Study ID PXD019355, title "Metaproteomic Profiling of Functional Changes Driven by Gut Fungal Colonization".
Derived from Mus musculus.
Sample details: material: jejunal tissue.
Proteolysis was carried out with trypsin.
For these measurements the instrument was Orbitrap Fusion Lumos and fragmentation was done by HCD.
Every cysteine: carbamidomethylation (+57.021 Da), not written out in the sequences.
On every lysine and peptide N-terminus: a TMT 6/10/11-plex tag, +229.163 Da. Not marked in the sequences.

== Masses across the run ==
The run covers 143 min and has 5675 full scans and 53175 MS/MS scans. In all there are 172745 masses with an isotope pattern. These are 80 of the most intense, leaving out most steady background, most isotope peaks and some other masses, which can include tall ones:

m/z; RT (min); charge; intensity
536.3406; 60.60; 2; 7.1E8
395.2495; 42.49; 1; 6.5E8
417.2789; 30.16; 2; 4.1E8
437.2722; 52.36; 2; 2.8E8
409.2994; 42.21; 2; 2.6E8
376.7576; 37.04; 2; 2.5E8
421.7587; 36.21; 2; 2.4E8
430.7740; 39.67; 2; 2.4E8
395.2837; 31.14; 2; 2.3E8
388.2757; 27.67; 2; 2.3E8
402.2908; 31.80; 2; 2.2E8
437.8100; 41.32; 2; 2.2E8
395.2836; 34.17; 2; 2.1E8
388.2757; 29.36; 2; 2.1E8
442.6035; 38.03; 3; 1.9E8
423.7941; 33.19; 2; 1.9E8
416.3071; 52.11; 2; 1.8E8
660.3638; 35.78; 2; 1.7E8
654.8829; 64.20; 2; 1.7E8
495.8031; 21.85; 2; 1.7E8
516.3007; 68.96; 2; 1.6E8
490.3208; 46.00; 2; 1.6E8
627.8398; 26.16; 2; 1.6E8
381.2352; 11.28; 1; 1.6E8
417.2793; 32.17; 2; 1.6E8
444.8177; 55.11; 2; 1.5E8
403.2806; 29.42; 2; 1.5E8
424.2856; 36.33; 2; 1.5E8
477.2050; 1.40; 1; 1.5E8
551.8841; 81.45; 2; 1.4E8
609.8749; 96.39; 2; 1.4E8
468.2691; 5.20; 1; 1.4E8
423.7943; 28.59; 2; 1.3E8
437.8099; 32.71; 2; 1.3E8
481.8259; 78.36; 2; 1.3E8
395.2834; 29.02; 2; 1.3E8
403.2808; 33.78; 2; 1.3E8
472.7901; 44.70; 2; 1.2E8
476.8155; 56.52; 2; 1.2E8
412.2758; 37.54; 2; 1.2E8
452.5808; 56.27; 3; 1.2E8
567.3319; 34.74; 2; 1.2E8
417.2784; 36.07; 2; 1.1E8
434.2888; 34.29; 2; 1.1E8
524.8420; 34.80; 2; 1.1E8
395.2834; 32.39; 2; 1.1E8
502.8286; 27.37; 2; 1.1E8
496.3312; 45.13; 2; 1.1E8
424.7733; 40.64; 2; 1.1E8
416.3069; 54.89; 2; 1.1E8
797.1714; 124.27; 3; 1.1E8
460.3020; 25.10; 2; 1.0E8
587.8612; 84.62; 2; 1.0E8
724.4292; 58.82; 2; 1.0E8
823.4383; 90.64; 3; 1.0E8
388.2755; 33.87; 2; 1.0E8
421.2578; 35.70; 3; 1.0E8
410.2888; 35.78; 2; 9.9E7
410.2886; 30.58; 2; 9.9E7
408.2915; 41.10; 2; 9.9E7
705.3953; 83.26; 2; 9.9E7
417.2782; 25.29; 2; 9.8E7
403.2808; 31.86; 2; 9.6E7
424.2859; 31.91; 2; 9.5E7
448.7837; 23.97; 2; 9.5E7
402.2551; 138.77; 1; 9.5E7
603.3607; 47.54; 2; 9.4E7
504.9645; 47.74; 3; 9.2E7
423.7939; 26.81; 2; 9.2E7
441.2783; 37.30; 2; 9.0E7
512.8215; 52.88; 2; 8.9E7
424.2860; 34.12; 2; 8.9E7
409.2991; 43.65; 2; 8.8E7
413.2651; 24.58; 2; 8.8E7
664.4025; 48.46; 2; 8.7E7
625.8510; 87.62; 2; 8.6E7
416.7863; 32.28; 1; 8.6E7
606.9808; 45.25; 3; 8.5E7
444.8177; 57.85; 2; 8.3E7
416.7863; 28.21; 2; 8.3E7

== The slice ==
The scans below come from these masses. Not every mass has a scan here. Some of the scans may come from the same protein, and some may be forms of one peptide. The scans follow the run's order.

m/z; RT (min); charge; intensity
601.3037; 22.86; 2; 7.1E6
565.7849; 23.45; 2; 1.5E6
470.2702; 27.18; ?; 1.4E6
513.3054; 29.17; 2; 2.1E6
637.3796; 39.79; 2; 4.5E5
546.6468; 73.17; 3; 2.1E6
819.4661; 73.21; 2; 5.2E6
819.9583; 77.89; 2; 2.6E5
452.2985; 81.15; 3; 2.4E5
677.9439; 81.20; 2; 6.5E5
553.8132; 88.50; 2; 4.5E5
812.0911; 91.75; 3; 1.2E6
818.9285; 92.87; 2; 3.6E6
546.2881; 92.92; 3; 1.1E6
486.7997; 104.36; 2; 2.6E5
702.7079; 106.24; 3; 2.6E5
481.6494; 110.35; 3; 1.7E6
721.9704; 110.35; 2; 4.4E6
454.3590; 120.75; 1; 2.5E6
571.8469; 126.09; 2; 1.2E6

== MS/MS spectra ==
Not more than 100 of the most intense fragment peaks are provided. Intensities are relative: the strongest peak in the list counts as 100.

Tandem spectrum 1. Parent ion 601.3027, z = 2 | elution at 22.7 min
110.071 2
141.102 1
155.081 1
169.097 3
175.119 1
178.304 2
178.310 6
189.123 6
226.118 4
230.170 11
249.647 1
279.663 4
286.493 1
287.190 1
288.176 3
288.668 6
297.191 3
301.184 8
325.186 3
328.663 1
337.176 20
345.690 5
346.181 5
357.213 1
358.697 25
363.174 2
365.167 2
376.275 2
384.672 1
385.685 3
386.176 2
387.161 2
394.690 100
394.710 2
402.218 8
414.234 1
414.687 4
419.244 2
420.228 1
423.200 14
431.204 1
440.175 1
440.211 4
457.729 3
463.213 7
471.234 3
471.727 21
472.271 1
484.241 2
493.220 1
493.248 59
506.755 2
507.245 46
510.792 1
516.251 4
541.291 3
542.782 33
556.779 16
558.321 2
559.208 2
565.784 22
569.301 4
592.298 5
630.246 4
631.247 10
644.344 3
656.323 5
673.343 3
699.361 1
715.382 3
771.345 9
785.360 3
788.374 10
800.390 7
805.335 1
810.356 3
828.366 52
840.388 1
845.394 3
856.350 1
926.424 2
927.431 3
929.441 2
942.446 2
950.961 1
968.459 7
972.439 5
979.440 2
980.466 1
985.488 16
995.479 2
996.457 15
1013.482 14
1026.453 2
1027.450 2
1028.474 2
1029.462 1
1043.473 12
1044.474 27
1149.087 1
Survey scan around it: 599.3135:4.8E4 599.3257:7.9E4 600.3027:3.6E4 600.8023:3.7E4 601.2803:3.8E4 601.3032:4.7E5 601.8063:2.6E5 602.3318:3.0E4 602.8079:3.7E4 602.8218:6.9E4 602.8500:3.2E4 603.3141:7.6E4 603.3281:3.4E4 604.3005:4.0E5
First choice: GDRDDGPAVA, confident
Protein: Plastin-1 (Pls1, Q3V0K9)
Assigned peaks: y2 = 189.123, y4 = 357.213, y5 = 414.234, y8 = 800.390, b1 = 287.190, b2 = 402.218, b3 = 558.321, b4 = 673.343, b5 = 788.374, b5²⁺ = 394.690, b6 = 845.394, b6²⁺ = 423.200, b7 = 942.446, b7²⁺ = 471.727, b8 = 1013.482, b8²⁺ = 507.245, b9²⁺ = 556.779, b3-NH3 = 541.291, b4-NH3 = 656.323, b5-NH3 = 771.345, b5-H2O²⁺ = 385.685, b5-NH3²⁺ = 386.176, b6-NH3 = 828.366, b6-NH3²⁺ = 414.687, b7-NH3²⁺ = 463.213, b8-H2O = 995.479, b8-NH3 = 996.457, a8 = 985.488, precursor-H2O²⁺ = 592.298, internal PA-CO = 141.102, internal GP = 155.081, internal PA = 169.097, internal GPA = 226.118, internal GPAV = 325.186, internal DRD = 387.161, tag ion = 230.170

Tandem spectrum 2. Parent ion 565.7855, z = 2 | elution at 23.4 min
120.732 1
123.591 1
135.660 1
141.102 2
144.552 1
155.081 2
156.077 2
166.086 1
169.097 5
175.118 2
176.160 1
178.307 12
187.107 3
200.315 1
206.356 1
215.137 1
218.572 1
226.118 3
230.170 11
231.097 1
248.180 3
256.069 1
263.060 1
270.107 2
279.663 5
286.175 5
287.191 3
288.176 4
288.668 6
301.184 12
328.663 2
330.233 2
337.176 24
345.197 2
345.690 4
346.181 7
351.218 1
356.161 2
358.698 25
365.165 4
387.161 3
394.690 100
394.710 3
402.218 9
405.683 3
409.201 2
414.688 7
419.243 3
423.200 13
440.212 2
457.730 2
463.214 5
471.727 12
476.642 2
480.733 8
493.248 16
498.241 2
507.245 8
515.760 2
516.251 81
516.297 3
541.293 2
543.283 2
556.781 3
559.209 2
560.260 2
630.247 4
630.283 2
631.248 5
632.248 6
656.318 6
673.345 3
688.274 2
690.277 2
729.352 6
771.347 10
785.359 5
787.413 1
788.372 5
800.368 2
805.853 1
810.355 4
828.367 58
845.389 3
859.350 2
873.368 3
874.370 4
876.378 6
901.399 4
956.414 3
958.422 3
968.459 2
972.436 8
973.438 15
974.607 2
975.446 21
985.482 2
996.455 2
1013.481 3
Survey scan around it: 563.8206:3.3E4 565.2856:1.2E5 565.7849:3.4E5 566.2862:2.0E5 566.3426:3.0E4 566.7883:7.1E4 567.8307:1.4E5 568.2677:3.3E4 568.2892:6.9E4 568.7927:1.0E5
Against scan 1, this peptide measures about 71.03 Da lighter. Recurring here: scan 1's b4, b5, b5²⁺, b6, b6²⁺, b7²⁺, b8 and b8²⁺. Moved by the same mass: that scan's y4 to 286.175 (y3 here), y8 to 729.352 (y7 here).
First choice: GDRDDGPAV, confident
Protein: Plastin-1 (Pls1, Q3V0K9)
Assigned peaks: y3 = 286.175, y7 = 729.352, b1 = 287.191, b2 = 402.218, b4 = 673.345, b4²⁺ = 337.176, b5 = 788.372, b5²⁺ = 394.690, b6 = 845.389, b6²⁺ = 423.200, b7²⁺ = 471.727, b8 = 1013.481, b8²⁺ = 507.245, y5-H2O = 440.212, b3-NH3 = 541.293, b4-NH3 = 656.318, b4-NH3²⁺ = 328.663, b5-NH3 = 771.347, b6-NH3 = 828.367, b6-NH3²⁺ = 414.688, b7-NH3²⁺ = 463.214, b8-NH3 = 996.455, b8-H2O²⁺ = 498.241, a8 = 985.482, precursor-H2O²⁺ = 556.781, internal PA-CO = 141.102, internal GP = 155.081, internal PA = 169.097, internal GPA = 226.118, internal DGP = 270.107, internal DRD = 387.161, tag ion = 230.170

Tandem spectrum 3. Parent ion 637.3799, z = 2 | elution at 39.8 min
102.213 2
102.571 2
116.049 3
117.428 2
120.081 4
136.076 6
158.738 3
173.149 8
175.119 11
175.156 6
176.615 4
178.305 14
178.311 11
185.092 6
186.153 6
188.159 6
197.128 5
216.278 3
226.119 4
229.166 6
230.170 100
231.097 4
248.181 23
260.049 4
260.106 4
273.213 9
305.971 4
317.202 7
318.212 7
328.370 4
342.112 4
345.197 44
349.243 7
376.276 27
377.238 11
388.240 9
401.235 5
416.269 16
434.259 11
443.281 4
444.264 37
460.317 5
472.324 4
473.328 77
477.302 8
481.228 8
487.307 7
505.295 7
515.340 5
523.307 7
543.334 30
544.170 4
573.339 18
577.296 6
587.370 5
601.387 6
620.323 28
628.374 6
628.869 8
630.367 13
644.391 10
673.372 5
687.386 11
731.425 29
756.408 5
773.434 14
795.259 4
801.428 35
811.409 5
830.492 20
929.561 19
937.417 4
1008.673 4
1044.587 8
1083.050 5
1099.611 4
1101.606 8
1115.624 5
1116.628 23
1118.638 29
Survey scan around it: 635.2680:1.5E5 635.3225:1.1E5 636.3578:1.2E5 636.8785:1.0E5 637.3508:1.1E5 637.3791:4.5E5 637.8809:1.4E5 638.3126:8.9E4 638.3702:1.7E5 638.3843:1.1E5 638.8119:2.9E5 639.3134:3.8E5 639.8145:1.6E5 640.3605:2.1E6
First choice: DVVSGNPK, confident
Protein: Plastin-1 (Pls1, Q3V0K9) (or a close relative)
Assigned peaks: y1 = 376.276, y2 = 473.328, y3 = 587.370, y4 = 644.391, y5 = 731.425, y6 = 830.492, y7 = 929.561, b1 = 345.197, b2 = 444.264, b3 = 543.334, b4 = 630.367, b5 = 687.386, b6 = 801.428, a1 = 317.202, a2 = 416.269, a3 = 515.340, a6 = 773.434, precursor-H2O²⁺ = 628.374, precursor-NH3²⁺ = 628.869, tag ion = 230.170

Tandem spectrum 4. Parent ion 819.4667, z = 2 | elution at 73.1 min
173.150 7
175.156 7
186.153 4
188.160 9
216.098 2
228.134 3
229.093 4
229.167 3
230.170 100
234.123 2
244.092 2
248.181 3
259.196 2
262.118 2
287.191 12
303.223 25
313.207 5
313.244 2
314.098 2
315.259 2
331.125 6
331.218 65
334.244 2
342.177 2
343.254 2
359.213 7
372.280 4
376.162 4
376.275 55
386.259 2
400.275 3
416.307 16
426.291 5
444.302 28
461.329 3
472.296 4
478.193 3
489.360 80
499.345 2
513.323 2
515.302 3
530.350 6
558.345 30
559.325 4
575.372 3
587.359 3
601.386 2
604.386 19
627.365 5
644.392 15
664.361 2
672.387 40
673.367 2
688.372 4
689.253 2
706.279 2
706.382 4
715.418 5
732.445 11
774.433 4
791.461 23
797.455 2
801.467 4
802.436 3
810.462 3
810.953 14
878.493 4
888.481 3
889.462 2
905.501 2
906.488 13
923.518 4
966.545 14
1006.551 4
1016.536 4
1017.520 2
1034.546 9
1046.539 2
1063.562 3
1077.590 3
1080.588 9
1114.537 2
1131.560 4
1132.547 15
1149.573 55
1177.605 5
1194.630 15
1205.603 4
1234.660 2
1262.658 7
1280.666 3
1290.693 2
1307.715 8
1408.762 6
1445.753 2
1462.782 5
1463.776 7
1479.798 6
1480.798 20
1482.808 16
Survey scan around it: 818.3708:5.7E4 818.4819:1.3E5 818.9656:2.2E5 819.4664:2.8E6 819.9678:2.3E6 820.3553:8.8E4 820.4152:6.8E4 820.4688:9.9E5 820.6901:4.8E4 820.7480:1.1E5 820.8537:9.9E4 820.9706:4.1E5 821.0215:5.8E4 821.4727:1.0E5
First choice: TINNFSQDIK, confident
Protein: Plastin-1 (Pls1, Q3V0K9)
Assigned peaks: y1 = 376.275, y2 = 489.360, y3 = 604.386, y4 = 732.445, y6 = 966.545, y7 = 1080.588, y8 = 1194.630, y9 = 1307.715, b1 = 331.218, b2 = 444.302, b3 = 558.345, b4 = 672.387, b6 = 906.488, b7 = 1034.546, b8 = 1149.573, b9 = 1262.658, y3-NH3 = 587.359, y4-NH3 = 715.418, y5-H2O = 801.467, y7-NH3 = 1063.562, y8-NH3 = 1177.605, y9-NH3 = 1290.693, b2-H2O = 426.291, b5-NH3 = 802.436, b6-H2O = 888.481, b6-NH3 = 889.462, b7-H2O = 1016.536, b7-NH3 = 1017.520, b8-H2O = 1131.560, b8-NH3 = 1132.547, a1 = 303.223, a2 = 416.307, a3 = 530.350, a4 = 644.392, a6 = 878.493, a7 = 1006.551, a9 = 1234.660, precursor-H2O²⁺ = 810.462, precursor-NH3²⁺ = 810.953, internal SQ = 216.098, internal IN = 228.134, internal NN = 229.093, internal NF-CO = 234.123, internal QD = 244.092, internal NF = 262.118, internal SQD = 331.125, internal INN = 342.177, internal NNF = 376.162, internal FSQD = 478.193, tag ion = 230.170

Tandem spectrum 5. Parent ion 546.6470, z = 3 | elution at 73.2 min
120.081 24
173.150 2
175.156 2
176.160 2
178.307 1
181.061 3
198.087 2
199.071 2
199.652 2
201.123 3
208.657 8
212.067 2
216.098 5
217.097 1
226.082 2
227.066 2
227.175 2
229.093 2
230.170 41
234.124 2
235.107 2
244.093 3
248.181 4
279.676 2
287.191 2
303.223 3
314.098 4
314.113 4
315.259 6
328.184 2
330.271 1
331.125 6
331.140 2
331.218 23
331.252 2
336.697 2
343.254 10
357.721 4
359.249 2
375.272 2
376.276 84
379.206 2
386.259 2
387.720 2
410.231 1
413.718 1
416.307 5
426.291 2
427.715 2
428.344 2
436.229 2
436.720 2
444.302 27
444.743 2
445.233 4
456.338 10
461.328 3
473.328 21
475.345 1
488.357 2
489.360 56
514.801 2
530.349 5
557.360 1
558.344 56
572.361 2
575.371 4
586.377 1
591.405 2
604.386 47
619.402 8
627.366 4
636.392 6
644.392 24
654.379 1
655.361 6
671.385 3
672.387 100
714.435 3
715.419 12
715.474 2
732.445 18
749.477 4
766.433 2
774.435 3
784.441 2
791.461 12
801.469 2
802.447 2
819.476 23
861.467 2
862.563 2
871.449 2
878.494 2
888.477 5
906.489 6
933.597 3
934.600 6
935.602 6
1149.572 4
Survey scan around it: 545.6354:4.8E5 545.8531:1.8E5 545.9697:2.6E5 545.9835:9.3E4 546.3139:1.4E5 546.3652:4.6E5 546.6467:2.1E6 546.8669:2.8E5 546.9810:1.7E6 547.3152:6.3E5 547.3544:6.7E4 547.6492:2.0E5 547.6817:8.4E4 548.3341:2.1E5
The same neutral mass as scan 4, at another charge and at about the same time. Shared peaks include that scan's b3, b4, b6, b8, y1, y2, y3 and y4.
First choice: TINNFSQDIK, confident
Protein: Plastin-1 (Pls1, Q3V0K9)
Assigned peaks: y1 = 376.276, y2 = 489.360, y3 = 604.386, y4 = 732.445, y5 = 819.476, b1 = 331.218, b2 = 444.302, b3 = 558.344, b4 = 672.387, b6 = 906.489, b8 = 1149.572, y1-NH3 = 359.249, y3-H2O = 586.377, y4-H2O = 714.435, y4-NH3 = 715.419, y4-H2O²⁺ = 357.721, y5-H2O = 801.469, y5-NH3 = 802.447, b2-H2O = 426.291, b4-H2O = 654.379, b4-NH3 = 655.361, b6-H2O = 888.477, a1 = 303.223, a2 = 416.307, a3 = 530.349, a4 = 644.392, a6 = 878.494, internal SQ-H2O = 198.087, internal SQ = 216.098, internal FS-H2O = 217.097, internal NN = 229.093, internal FS = 235.107, internal QD = 244.093, internal SQD = 331.125, F immonium = 120.081, tag ion = 230.170

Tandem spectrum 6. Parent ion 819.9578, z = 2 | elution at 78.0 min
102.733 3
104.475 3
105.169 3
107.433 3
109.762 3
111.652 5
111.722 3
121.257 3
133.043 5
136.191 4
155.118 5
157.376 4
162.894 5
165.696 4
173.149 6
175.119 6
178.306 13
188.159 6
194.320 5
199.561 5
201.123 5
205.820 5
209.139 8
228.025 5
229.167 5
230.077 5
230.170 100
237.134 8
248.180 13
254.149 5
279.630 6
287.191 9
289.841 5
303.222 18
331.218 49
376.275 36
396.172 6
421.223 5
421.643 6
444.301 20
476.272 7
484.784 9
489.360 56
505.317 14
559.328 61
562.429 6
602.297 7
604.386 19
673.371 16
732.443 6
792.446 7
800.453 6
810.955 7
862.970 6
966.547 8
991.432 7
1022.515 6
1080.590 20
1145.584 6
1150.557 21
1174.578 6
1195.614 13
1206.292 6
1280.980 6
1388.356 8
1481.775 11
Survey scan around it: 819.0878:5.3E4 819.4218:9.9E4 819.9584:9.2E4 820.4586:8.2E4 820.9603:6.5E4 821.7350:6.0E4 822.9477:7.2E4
Compared with scan 5, this peptide measures about 0.98 Da heavier. Shared peaks include that scan's b1, b2, y1, y2, y3 and y4. Moved by the same mass: scan 5's b3 to 559.328, b4 to 673.371, b8 to 1150.557.
First choice: TIN[+0.9840]NFSQDIK, confident
Protein: Plastin-1 (Pls1, Q3V0K9)
Assigned peaks: y1 = 376.275, y2 = 489.360, y3 = 604.386, y4 = 732.443, y6 = 966.547, y7 = 1080.590, y8 = 1195.614, b1 = 331.218, b2 = 444.301, b3 = 559.328, b4 = 673.371, b8 = 1150.557, a1 = 303.222, precursor-H2O²⁺ = 810.955, internal N[+0.9840]N = 230.077, tag ion = 230.170

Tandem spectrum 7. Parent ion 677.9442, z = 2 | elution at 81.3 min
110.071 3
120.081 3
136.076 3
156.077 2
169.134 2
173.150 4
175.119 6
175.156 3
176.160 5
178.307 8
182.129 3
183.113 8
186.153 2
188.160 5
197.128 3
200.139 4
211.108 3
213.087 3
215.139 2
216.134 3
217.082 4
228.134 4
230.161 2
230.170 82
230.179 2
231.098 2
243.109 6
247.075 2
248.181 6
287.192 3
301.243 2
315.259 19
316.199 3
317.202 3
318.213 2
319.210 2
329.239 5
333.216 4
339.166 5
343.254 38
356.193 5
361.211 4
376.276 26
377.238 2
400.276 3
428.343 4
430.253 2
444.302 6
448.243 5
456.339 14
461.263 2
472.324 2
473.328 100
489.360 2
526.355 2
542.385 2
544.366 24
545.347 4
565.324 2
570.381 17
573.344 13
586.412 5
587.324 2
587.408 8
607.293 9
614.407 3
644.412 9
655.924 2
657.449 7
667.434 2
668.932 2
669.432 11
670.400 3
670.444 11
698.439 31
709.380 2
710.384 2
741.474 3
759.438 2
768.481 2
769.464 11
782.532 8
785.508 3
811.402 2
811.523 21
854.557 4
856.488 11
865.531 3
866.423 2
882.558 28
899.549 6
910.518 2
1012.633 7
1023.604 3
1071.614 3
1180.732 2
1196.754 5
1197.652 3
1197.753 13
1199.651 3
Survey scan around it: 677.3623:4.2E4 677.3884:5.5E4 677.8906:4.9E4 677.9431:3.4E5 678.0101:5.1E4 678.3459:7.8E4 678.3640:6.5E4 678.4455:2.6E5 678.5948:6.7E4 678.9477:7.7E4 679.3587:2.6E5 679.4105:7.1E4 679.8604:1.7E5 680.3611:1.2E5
First choice: LLNQIAPK, confident
Protein: Plastin-1 (Pls1, Q3V0K9) (or a close relative)
Assigned peaks: y1 = 376.276, y2 = 473.328, y3 = 544.366, y4 = 657.449, y5 = 785.508, y6 = 899.549, y7 = 1012.633, b1 = 343.254, b2 = 456.339, b3 = 570.381, b4 = 698.439, b5 = 811.523, b6 = 882.558, y3-H2O = 526.355, y5-NH3 = 768.481, b6-NH3 = 865.531, a1 = 315.259, a2 = 428.343, a3 = 542.385, a4 = 670.444, precursor-NH3²⁺ = 669.432, internal LN-CO = 200.139, internal LN = 228.134, internal NQ = 243.109, internal LNQ = 356.193, tag ion = 230.170

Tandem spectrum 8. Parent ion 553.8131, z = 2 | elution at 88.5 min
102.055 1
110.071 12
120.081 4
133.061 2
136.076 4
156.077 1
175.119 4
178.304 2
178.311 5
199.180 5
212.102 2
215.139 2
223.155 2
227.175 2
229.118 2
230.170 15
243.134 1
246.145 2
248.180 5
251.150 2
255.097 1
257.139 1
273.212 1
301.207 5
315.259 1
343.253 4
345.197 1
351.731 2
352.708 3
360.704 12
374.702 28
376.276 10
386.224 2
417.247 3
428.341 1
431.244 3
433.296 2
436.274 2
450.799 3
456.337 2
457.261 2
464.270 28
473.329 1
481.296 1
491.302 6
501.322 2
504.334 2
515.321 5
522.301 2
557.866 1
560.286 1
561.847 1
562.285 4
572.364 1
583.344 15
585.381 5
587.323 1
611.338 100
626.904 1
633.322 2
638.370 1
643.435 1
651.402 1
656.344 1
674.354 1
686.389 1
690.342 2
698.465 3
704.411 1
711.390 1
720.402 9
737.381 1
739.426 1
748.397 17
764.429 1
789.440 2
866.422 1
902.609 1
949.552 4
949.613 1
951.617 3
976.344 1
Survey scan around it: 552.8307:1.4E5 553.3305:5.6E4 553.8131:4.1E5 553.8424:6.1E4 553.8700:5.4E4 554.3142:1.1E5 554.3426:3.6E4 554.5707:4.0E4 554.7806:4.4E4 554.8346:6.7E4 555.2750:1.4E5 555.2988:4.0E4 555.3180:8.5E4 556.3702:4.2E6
First choice: AYFHLLN, probable
Protein: Plastin-1 (Pls1, Q3V0K9) (or a close relative)
Assigned peaks: y1 = 133.061, y2 = 246.145, b1 = 301.207, b2 = 464.270, b3 = 611.338, b4 = 748.397, b4²⁺ = 374.702, b5²⁺ = 431.244, y2-NH3 = 229.118, a1 = 273.212, a2 = 436.274, a3 = 583.344, a4 = 720.402, internal LL-CO = 199.180, internal HL-CO = 223.155, internal LL = 227.175, internal HL = 251.150, H immonium = 110.071, F immonium = 120.081, Y immonium = 136.076, tag ion = 230.170

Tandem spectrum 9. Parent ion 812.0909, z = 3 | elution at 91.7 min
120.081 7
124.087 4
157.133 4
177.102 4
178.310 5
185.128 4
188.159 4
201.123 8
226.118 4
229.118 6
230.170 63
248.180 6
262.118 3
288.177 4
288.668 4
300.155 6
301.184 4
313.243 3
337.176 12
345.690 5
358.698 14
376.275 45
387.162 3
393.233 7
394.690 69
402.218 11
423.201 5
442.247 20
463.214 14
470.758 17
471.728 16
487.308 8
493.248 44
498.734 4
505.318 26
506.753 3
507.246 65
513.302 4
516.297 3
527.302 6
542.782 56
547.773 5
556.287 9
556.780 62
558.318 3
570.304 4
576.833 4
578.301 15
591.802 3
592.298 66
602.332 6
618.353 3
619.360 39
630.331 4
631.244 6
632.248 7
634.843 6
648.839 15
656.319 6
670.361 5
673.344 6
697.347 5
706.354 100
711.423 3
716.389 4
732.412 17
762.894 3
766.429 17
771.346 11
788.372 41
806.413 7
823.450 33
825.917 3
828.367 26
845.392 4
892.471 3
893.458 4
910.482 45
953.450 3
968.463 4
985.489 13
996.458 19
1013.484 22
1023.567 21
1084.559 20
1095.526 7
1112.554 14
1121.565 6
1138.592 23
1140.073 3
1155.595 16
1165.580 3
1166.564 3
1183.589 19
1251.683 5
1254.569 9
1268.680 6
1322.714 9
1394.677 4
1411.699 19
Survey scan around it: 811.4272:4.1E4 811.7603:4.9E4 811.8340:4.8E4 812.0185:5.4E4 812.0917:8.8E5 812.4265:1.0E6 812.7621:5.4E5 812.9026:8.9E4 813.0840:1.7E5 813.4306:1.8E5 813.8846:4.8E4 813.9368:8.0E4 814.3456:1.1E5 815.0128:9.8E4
Relative to scan 1, the neutral mass is about 1232.66 Da heavier. Shared peaks include scan 1's b5, b5²⁺, b6, b6²⁺, b7²⁺, b8, b8²⁺ and b9²⁺.
First choice: GDRDDGPAVAIDLSGFNEK, confident
Protein: Plastin-1 (Pls1, Q3V0K9)
Assigned peaks: y1 = 376.275, y2 = 505.318, y3 = 619.360, y4 = 766.429, y5 = 823.450, y6 = 910.482, y7 = 1023.567, y8 = 1138.592, y9 = 1251.683, y10 = 1322.714, b2 = 402.218, b3 = 558.318, b4 = 673.344, b4²⁺ = 337.176, b5 = 788.372, b5²⁺ = 394.690, b6 = 845.392, b6²⁺ = 423.201, b7²⁺ = 471.728, b8 = 1013.484, b8²⁺ = 507.246, b9 = 1112.554, b9²⁺ = 556.780, b10 = 1183.589, b10²⁺ = 592.298, b11²⁺ = 648.839, b12 = 1411.699, b12²⁺ = 706.354, b13²⁺ = 762.894, b14²⁺ = 806.413, y2-H2O = 487.308, y3-NH3 = 602.332, y6-H2O = 892.471, y6-NH3 = 893.458, y8-NH3 = 1121.565, b4-NH3 = 656.319, b5-NH3 = 771.346, b6-NH3 = 828.367, b7-NH3²⁺ = 463.214, b8-NH3 = 996.458, b8-NH3²⁺ = 498.734, b9-NH3 = 1095.526, b9-H2O²⁺ = 547.773, b10-H2O = 1165.580, b10-NH3 = 1166.564, b12-NH3 = 1394.677, b12-H2O²⁺ = 697.347, b15-H2O²⁺ = 825.917, a8 = 985.489, a9 = 1084.559, a10 = 1155.595, internal AI-CO = 157.133, internal AI = 185.128, internal LS = 201.123, internal GPA = 226.118, internal ID = 229.118, internal FN = 262.118, internal AID = 300.155, internal DRD = 387.162, F immonium = 120.081, tag ion = 230.170

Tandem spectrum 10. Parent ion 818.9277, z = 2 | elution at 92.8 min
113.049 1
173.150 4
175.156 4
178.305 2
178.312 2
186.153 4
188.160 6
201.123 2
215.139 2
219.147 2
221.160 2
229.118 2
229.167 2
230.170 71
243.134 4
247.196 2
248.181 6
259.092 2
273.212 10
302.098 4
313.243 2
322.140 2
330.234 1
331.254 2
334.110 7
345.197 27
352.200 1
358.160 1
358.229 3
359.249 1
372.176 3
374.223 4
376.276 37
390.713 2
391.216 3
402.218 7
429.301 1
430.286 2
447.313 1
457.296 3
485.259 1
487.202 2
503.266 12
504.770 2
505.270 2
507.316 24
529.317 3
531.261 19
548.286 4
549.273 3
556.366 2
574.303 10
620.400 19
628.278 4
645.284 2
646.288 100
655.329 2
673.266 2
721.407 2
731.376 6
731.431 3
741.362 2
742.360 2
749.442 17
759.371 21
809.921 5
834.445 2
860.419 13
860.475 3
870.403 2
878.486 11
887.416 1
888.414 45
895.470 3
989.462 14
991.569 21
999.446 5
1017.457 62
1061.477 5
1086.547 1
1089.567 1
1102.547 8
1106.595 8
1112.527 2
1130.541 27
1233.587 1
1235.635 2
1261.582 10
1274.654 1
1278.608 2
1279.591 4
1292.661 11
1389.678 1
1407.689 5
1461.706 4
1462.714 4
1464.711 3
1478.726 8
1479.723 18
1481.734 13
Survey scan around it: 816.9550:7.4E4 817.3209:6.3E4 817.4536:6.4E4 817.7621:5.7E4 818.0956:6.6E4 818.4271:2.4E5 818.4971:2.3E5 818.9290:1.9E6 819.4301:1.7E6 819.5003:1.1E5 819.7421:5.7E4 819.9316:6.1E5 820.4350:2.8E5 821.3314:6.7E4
First choice: DGEDLEELMK, confident
Protein: Plastin-1 (Pls1, Q3V0K9)
Assigned peaks: y1 = 376.276, y2 = 507.316, y3 = 620.400, y4 = 749.442, y5 = 878.486, y6 = 991.569, y7 = 1106.595, y8 = 1235.635, y9 = 1292.661, b1 = 345.197, b2 = 402.218, b3 = 531.261, b4 = 646.288, b5 = 759.371, b6 = 888.414, b7 = 1017.457, b8 = 1130.541, b9 = 1261.582, y1-NH3 = 359.249, y4-H2O = 731.431, y5-H2O = 860.475, y7-NH3 = 1089.567, y9-H2O = 1274.654, b4-H2O = 628.278, b5-H2O = 741.362, b6-H2O = 870.403, b7-H2O = 999.446, b8-H2O = 1112.527, a2 = 374.223, a3 = 503.266, a5 = 731.376, a6 = 860.419, a7 = 989.462, a8 = 1102.547, a9 = 1233.587, precursor-H2O²⁺ = 809.921, internal DL-CO = 201.123, internal LE-CO = 215.139, internal DL = 229.118, internal LE = 243.134, internal EE = 259.092, internal GED = 302.098, internal EDL = 358.160, internal LEE = 372.176, internal LEEL = 485.259, internal EDLE = 487.202, tag ion = 230.170

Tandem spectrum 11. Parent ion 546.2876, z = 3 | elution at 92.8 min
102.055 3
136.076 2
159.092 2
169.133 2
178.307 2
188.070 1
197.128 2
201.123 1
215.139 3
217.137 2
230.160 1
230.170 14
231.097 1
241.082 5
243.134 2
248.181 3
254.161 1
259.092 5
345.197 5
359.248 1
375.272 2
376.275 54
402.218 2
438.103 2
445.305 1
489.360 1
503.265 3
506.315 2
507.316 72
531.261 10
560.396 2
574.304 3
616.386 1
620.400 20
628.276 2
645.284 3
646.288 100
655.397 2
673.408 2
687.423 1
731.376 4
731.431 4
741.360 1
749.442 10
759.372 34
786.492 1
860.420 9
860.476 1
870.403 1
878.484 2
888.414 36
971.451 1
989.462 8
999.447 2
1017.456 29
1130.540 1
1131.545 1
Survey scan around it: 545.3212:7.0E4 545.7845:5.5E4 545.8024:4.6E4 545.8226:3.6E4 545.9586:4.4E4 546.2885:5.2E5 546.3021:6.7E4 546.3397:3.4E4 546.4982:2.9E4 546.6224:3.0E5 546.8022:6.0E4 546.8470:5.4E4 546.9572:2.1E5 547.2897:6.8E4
The same neutral mass as scan 10, at another charge and at about the same time. Shared peaks include scan 10's b6, b7, b8, y1, y2, y3, y4 and y5.
First choice: DGEDLEELMK, confident
Protein: Plastin-1 (Pls1, Q3V0K9)
Assigned peaks: y1 = 376.275, y2 = 507.316, y2²⁺ = 254.161, y3 = 620.400, y4 = 749.442, y5 = 878.484, b1 = 345.197, b2 = 402.218, b3 = 531.261, b4 = 646.288, b5 = 759.372, b6 = 888.414, b7 = 1017.456, b8 = 1130.540, y1-NH3 = 359.248, y4-H2O = 731.431, y5-H2O = 860.476, b4-H2O = 628.276, b5-H2O = 741.360, b6-H2O = 870.403, b7-H2O = 999.447, a3 = 503.265, a5 = 731.376, a6 = 860.420, a7 = 989.462, internal LE-CO = 215.139, internal EE-CO = 231.097, internal EE-H2O = 241.082, internal LE = 243.134, internal EE = 259.092, E immonium = 102.055, tag ion = 230.170, b8 13C = 1131.545

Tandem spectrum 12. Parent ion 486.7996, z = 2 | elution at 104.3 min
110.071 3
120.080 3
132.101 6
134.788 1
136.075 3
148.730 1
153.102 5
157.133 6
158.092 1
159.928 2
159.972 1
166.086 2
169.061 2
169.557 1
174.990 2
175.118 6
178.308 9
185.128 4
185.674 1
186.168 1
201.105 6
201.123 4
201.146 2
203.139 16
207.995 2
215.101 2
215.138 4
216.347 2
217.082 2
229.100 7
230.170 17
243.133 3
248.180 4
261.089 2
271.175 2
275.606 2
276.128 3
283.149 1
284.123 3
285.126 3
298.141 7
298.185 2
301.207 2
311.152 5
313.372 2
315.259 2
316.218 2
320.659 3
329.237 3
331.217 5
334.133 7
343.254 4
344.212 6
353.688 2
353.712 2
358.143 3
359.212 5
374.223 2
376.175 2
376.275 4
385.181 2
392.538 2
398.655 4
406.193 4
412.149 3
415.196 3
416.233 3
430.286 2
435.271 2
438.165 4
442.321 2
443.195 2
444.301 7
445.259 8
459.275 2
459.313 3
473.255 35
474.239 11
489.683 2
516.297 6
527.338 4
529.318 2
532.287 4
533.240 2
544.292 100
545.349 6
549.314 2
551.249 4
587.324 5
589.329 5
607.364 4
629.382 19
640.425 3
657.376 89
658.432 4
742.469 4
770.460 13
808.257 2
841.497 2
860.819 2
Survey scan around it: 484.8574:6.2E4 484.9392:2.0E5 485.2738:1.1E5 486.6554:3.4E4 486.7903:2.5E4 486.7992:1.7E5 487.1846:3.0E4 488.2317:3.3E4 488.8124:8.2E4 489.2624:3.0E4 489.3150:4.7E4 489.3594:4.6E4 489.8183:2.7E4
First choice: NEALIAL, probable
Protein: Plastin-1 (Pls1, Q3V0K9) (or a close relative)
Assigned peaks: y1 = 132.101, y2 = 203.139, y6 = 629.382, b1 = 344.212, b2 = 473.255, b3 = 544.292, b4 = 657.376, b5 = 770.460, b6 = 841.497, y2-H2O = 185.128, a2 = 445.259, a3 = 516.297, a5 = 742.469, tag ion = 230.170

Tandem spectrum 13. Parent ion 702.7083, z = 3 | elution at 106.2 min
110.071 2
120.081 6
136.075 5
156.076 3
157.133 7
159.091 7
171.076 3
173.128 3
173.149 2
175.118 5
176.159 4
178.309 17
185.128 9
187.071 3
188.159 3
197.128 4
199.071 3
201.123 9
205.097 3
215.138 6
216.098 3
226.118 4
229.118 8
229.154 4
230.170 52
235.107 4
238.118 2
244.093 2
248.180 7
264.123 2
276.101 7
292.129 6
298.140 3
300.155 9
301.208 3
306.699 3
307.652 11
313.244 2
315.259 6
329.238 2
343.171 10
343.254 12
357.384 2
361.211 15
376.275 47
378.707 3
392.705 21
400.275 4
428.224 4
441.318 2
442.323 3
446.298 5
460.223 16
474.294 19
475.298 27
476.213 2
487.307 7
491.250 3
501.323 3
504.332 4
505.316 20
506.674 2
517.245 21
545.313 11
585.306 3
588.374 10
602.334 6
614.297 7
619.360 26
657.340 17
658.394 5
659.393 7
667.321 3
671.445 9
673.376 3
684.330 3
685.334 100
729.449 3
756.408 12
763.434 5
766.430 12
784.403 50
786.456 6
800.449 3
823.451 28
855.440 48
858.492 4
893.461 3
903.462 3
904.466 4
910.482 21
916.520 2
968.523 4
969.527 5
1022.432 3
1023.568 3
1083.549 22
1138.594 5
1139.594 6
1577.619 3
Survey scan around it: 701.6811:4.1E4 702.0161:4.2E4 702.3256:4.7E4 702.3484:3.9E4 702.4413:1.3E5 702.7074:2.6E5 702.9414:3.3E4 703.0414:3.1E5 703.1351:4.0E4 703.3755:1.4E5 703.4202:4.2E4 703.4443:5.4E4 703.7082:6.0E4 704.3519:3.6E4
Compared with scan 9, this peptide measures about 328.15 Da lighter. Shared peaks include that scan's y1, y2, y3, y4, y5, y6, y7 and y8. Shifted by that mass: that scan's b5 to 460.223 (b2 here), b6 to 517.245 (b3 here), b8 to 685.334 (b5 here), b9 to 784.403 (b6 here), b10 to 855.440 (b7 here).
First choice: DDGPAVAIDLSGFNEK, confident
Protein: Plastin-1 (Pls1, Q3V0K9)
Assigned peaks: y1 = 376.275, y2 = 505.316, y3 = 619.360, y4 = 766.430, y5 = 823.451, y6 = 910.482, y7 = 1023.568, y8 = 1138.594, b2 = 460.223, b3 = 517.245, b4 = 614.297, b5 = 685.334, b6 = 784.403, b7 = 855.440, b8 = 968.523, b9 = 1083.549, y2-H2O = 487.307, y3-NH3 = 602.334, y6-NH3 = 893.461, b5-H2O = 667.321, a5 = 657.340, a6 = 756.408, internal AI-CO = 157.133, internal LS-CO = 173.128, internal AI = 185.128, internal LS = 201.123, internal GF = 205.097, internal NE-CO = 216.098, internal GPA = 226.118, internal ID = 229.118, internal NE = 244.093, internal SGF = 292.129, internal AID = 300.155, F immonium = 120.081, tag ion = 230.170, b8 13C = 969.527, y8 13C = 1139.594

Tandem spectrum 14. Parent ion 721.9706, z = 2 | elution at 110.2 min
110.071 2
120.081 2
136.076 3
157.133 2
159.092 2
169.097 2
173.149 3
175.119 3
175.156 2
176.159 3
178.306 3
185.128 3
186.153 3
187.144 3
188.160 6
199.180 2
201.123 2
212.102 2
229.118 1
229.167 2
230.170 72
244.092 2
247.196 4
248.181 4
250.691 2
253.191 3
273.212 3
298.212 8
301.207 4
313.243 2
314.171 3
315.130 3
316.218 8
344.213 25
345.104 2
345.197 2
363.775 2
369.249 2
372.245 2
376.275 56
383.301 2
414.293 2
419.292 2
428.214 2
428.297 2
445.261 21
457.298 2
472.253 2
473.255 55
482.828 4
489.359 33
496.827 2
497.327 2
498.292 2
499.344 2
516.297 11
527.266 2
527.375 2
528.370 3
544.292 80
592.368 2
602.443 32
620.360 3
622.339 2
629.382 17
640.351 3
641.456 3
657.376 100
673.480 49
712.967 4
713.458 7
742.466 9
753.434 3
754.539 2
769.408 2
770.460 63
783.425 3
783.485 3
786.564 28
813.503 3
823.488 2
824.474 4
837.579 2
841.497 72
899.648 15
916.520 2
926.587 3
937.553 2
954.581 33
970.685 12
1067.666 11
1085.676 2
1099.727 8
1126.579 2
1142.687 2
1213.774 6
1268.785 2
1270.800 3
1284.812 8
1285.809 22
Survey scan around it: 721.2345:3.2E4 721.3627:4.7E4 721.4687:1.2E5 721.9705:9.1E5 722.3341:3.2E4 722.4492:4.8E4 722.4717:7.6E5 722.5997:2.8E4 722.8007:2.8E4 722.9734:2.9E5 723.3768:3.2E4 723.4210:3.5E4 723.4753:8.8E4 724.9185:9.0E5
Against scan 12, the neutral mass is about 470.34 Da heavier. Shared peaks include that scan's b1, b2, b3, b4, b5 and b6. Moved by the same mass: scan 12's y1 to 602.443 (y3 here), y2 to 673.480 (y4 here), y6 to 1099.727 (y8 here).
First choice: NEALIALLK, confident
Protein: Plastin-1 (Pls1, Q3V0K9)
Assigned peaks: y1 = 376.275, y2 = 489.359, y3 = 602.443, y4 = 673.480, y5 = 786.564, y6 = 899.648, y7 = 970.685, y8 = 1099.727, b1 = 344.213, b2 = 473.255, b3 = 544.292, b4 = 657.376, b5 = 770.460, b6 = 841.497, b7 = 954.581, b8 = 1067.666, b3-NH3 = 527.266, b4-NH3 = 640.351, b5-NH3 = 753.434, b6-H2O = 823.488, b6-NH3 = 824.474, b7-NH3 = 937.553, a1 = 316.218, a2 = 445.261, a3 = 516.297, a4 = 629.382, a5 = 742.466, a6 = 813.503, a7 = 926.587, precursor-H2O²⁺ = 712.967, precursor-NH3²⁺ = 713.458, internal AL-CO = 157.133, internal AL = 185.128, internal ALI = 298.212, internal EAL = 314.171, internal ALIA = 369.249, tag ion = 230.170

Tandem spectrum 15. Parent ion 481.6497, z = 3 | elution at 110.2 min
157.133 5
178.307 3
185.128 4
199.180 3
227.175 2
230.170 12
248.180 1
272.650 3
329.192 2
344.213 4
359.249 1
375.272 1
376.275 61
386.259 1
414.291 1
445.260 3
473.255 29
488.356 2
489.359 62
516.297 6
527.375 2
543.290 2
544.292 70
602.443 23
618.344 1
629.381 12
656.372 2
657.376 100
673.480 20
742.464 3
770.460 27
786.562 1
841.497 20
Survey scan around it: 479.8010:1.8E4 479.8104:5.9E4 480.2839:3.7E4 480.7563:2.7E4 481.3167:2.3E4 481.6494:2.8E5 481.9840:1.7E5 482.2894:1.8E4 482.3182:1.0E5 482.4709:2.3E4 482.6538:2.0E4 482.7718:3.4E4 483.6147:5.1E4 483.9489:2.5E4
The same neutral mass as scan 14, at another charge and at about the same time. Shared peaks include scan 14's b4, b5, b6, y1, y2, y3, y4 and y5.
First choice: NEALIALLK, confident
Protein: Plastin-1 (Pls1, Q3V0K9)
Assigned peaks: y1 = 376.275, y2 = 489.359, y3 = 602.443, y4 = 673.480, y5 = 786.562, b1 = 344.213, b2 = 473.255, b3 = 544.292, b4 = 657.376, b5 = 770.460, b6 = 841.497, y1-NH3 = 359.249, a2 = 445.260, a3 = 516.297, a4 = 629.381, a5 = 742.464, internal AL-CO = 157.133, internal AL = 185.128, internal LI-CO = 199.180, internal LI = 227.175, tag ion = 230.170

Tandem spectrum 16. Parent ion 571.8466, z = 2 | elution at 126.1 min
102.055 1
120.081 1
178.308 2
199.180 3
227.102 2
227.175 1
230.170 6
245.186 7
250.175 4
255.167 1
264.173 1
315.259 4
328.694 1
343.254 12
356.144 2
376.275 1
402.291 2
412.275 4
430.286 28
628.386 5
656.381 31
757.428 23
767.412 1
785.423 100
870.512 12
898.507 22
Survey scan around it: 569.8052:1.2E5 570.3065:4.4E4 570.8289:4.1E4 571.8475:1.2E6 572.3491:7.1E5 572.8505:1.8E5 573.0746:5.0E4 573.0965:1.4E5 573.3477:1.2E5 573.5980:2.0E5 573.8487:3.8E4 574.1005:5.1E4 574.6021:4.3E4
First choice: LSPEELLL, confident
Protein: Plastin-1 (Pls1, Q3V0K9) (or a close relative)
Assigned peaks: y2 = 245.186, b1 = 343.254, b2 = 430.286, b4 = 656.381, b5 = 785.423, b6 = 898.507, y2-H2O = 227.175, b2-H2O = 412.275, b5-H2O = 767.412, a1 = 315.259, a2 = 402.291, a4 = 628.386, a5 = 757.428, a6 = 870.512, internal PE = 227.102, internal PEE = 356.144, E immonium = 102.055, tag ion = 230.170

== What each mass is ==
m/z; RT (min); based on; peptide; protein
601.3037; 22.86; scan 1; GDRDDGPAVA; Pls1
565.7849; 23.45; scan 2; GDRDDGPAV; Pls1
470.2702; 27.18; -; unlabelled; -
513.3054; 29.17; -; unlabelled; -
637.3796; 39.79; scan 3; DVVSGNPK; Pls1 (or a close relative)
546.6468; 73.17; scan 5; TINNFSQDIK; Pls1
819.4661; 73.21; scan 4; TINNFSQDIK; Pls1
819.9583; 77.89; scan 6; TIN[+0.9840]NFSQDIK; Pls1
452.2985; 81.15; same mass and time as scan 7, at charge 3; LLNQIAPK; Pls1 (or a close relative)
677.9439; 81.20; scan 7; LLNQIAPK; Pls1 (or a close relative)
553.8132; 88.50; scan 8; AYFHLLN; Pls1 (or a close relative)
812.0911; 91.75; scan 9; GDRDDGPAVAIDLSGFNEK; Pls1
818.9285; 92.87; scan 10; DGEDLEELMK; Pls1
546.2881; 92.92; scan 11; DGEDLEELMK; Pls1
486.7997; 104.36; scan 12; NEALIAL; Pls1 (or a close relative)
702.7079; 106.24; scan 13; DDGPAVAIDLSGFNEK; Pls1
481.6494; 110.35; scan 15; NEALIALLK; Pls1
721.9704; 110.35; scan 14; NEALIALLK; Pls1
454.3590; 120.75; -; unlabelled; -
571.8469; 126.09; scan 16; LSPEELLL; Pls1 (or a close relative)

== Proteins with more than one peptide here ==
- Scans 1, 2, 3, 4, 5, 6, 7, 8, 9, 10, 11, 12, 13, 14, 15 and 16: 12 peptides of Plastin-1 (Pls1, Q3V0K9). These scans cover residues 247-273, 287-296, 300-330 and 356-363 of its 630 residues. 5 of the peptides could also come from a close relative.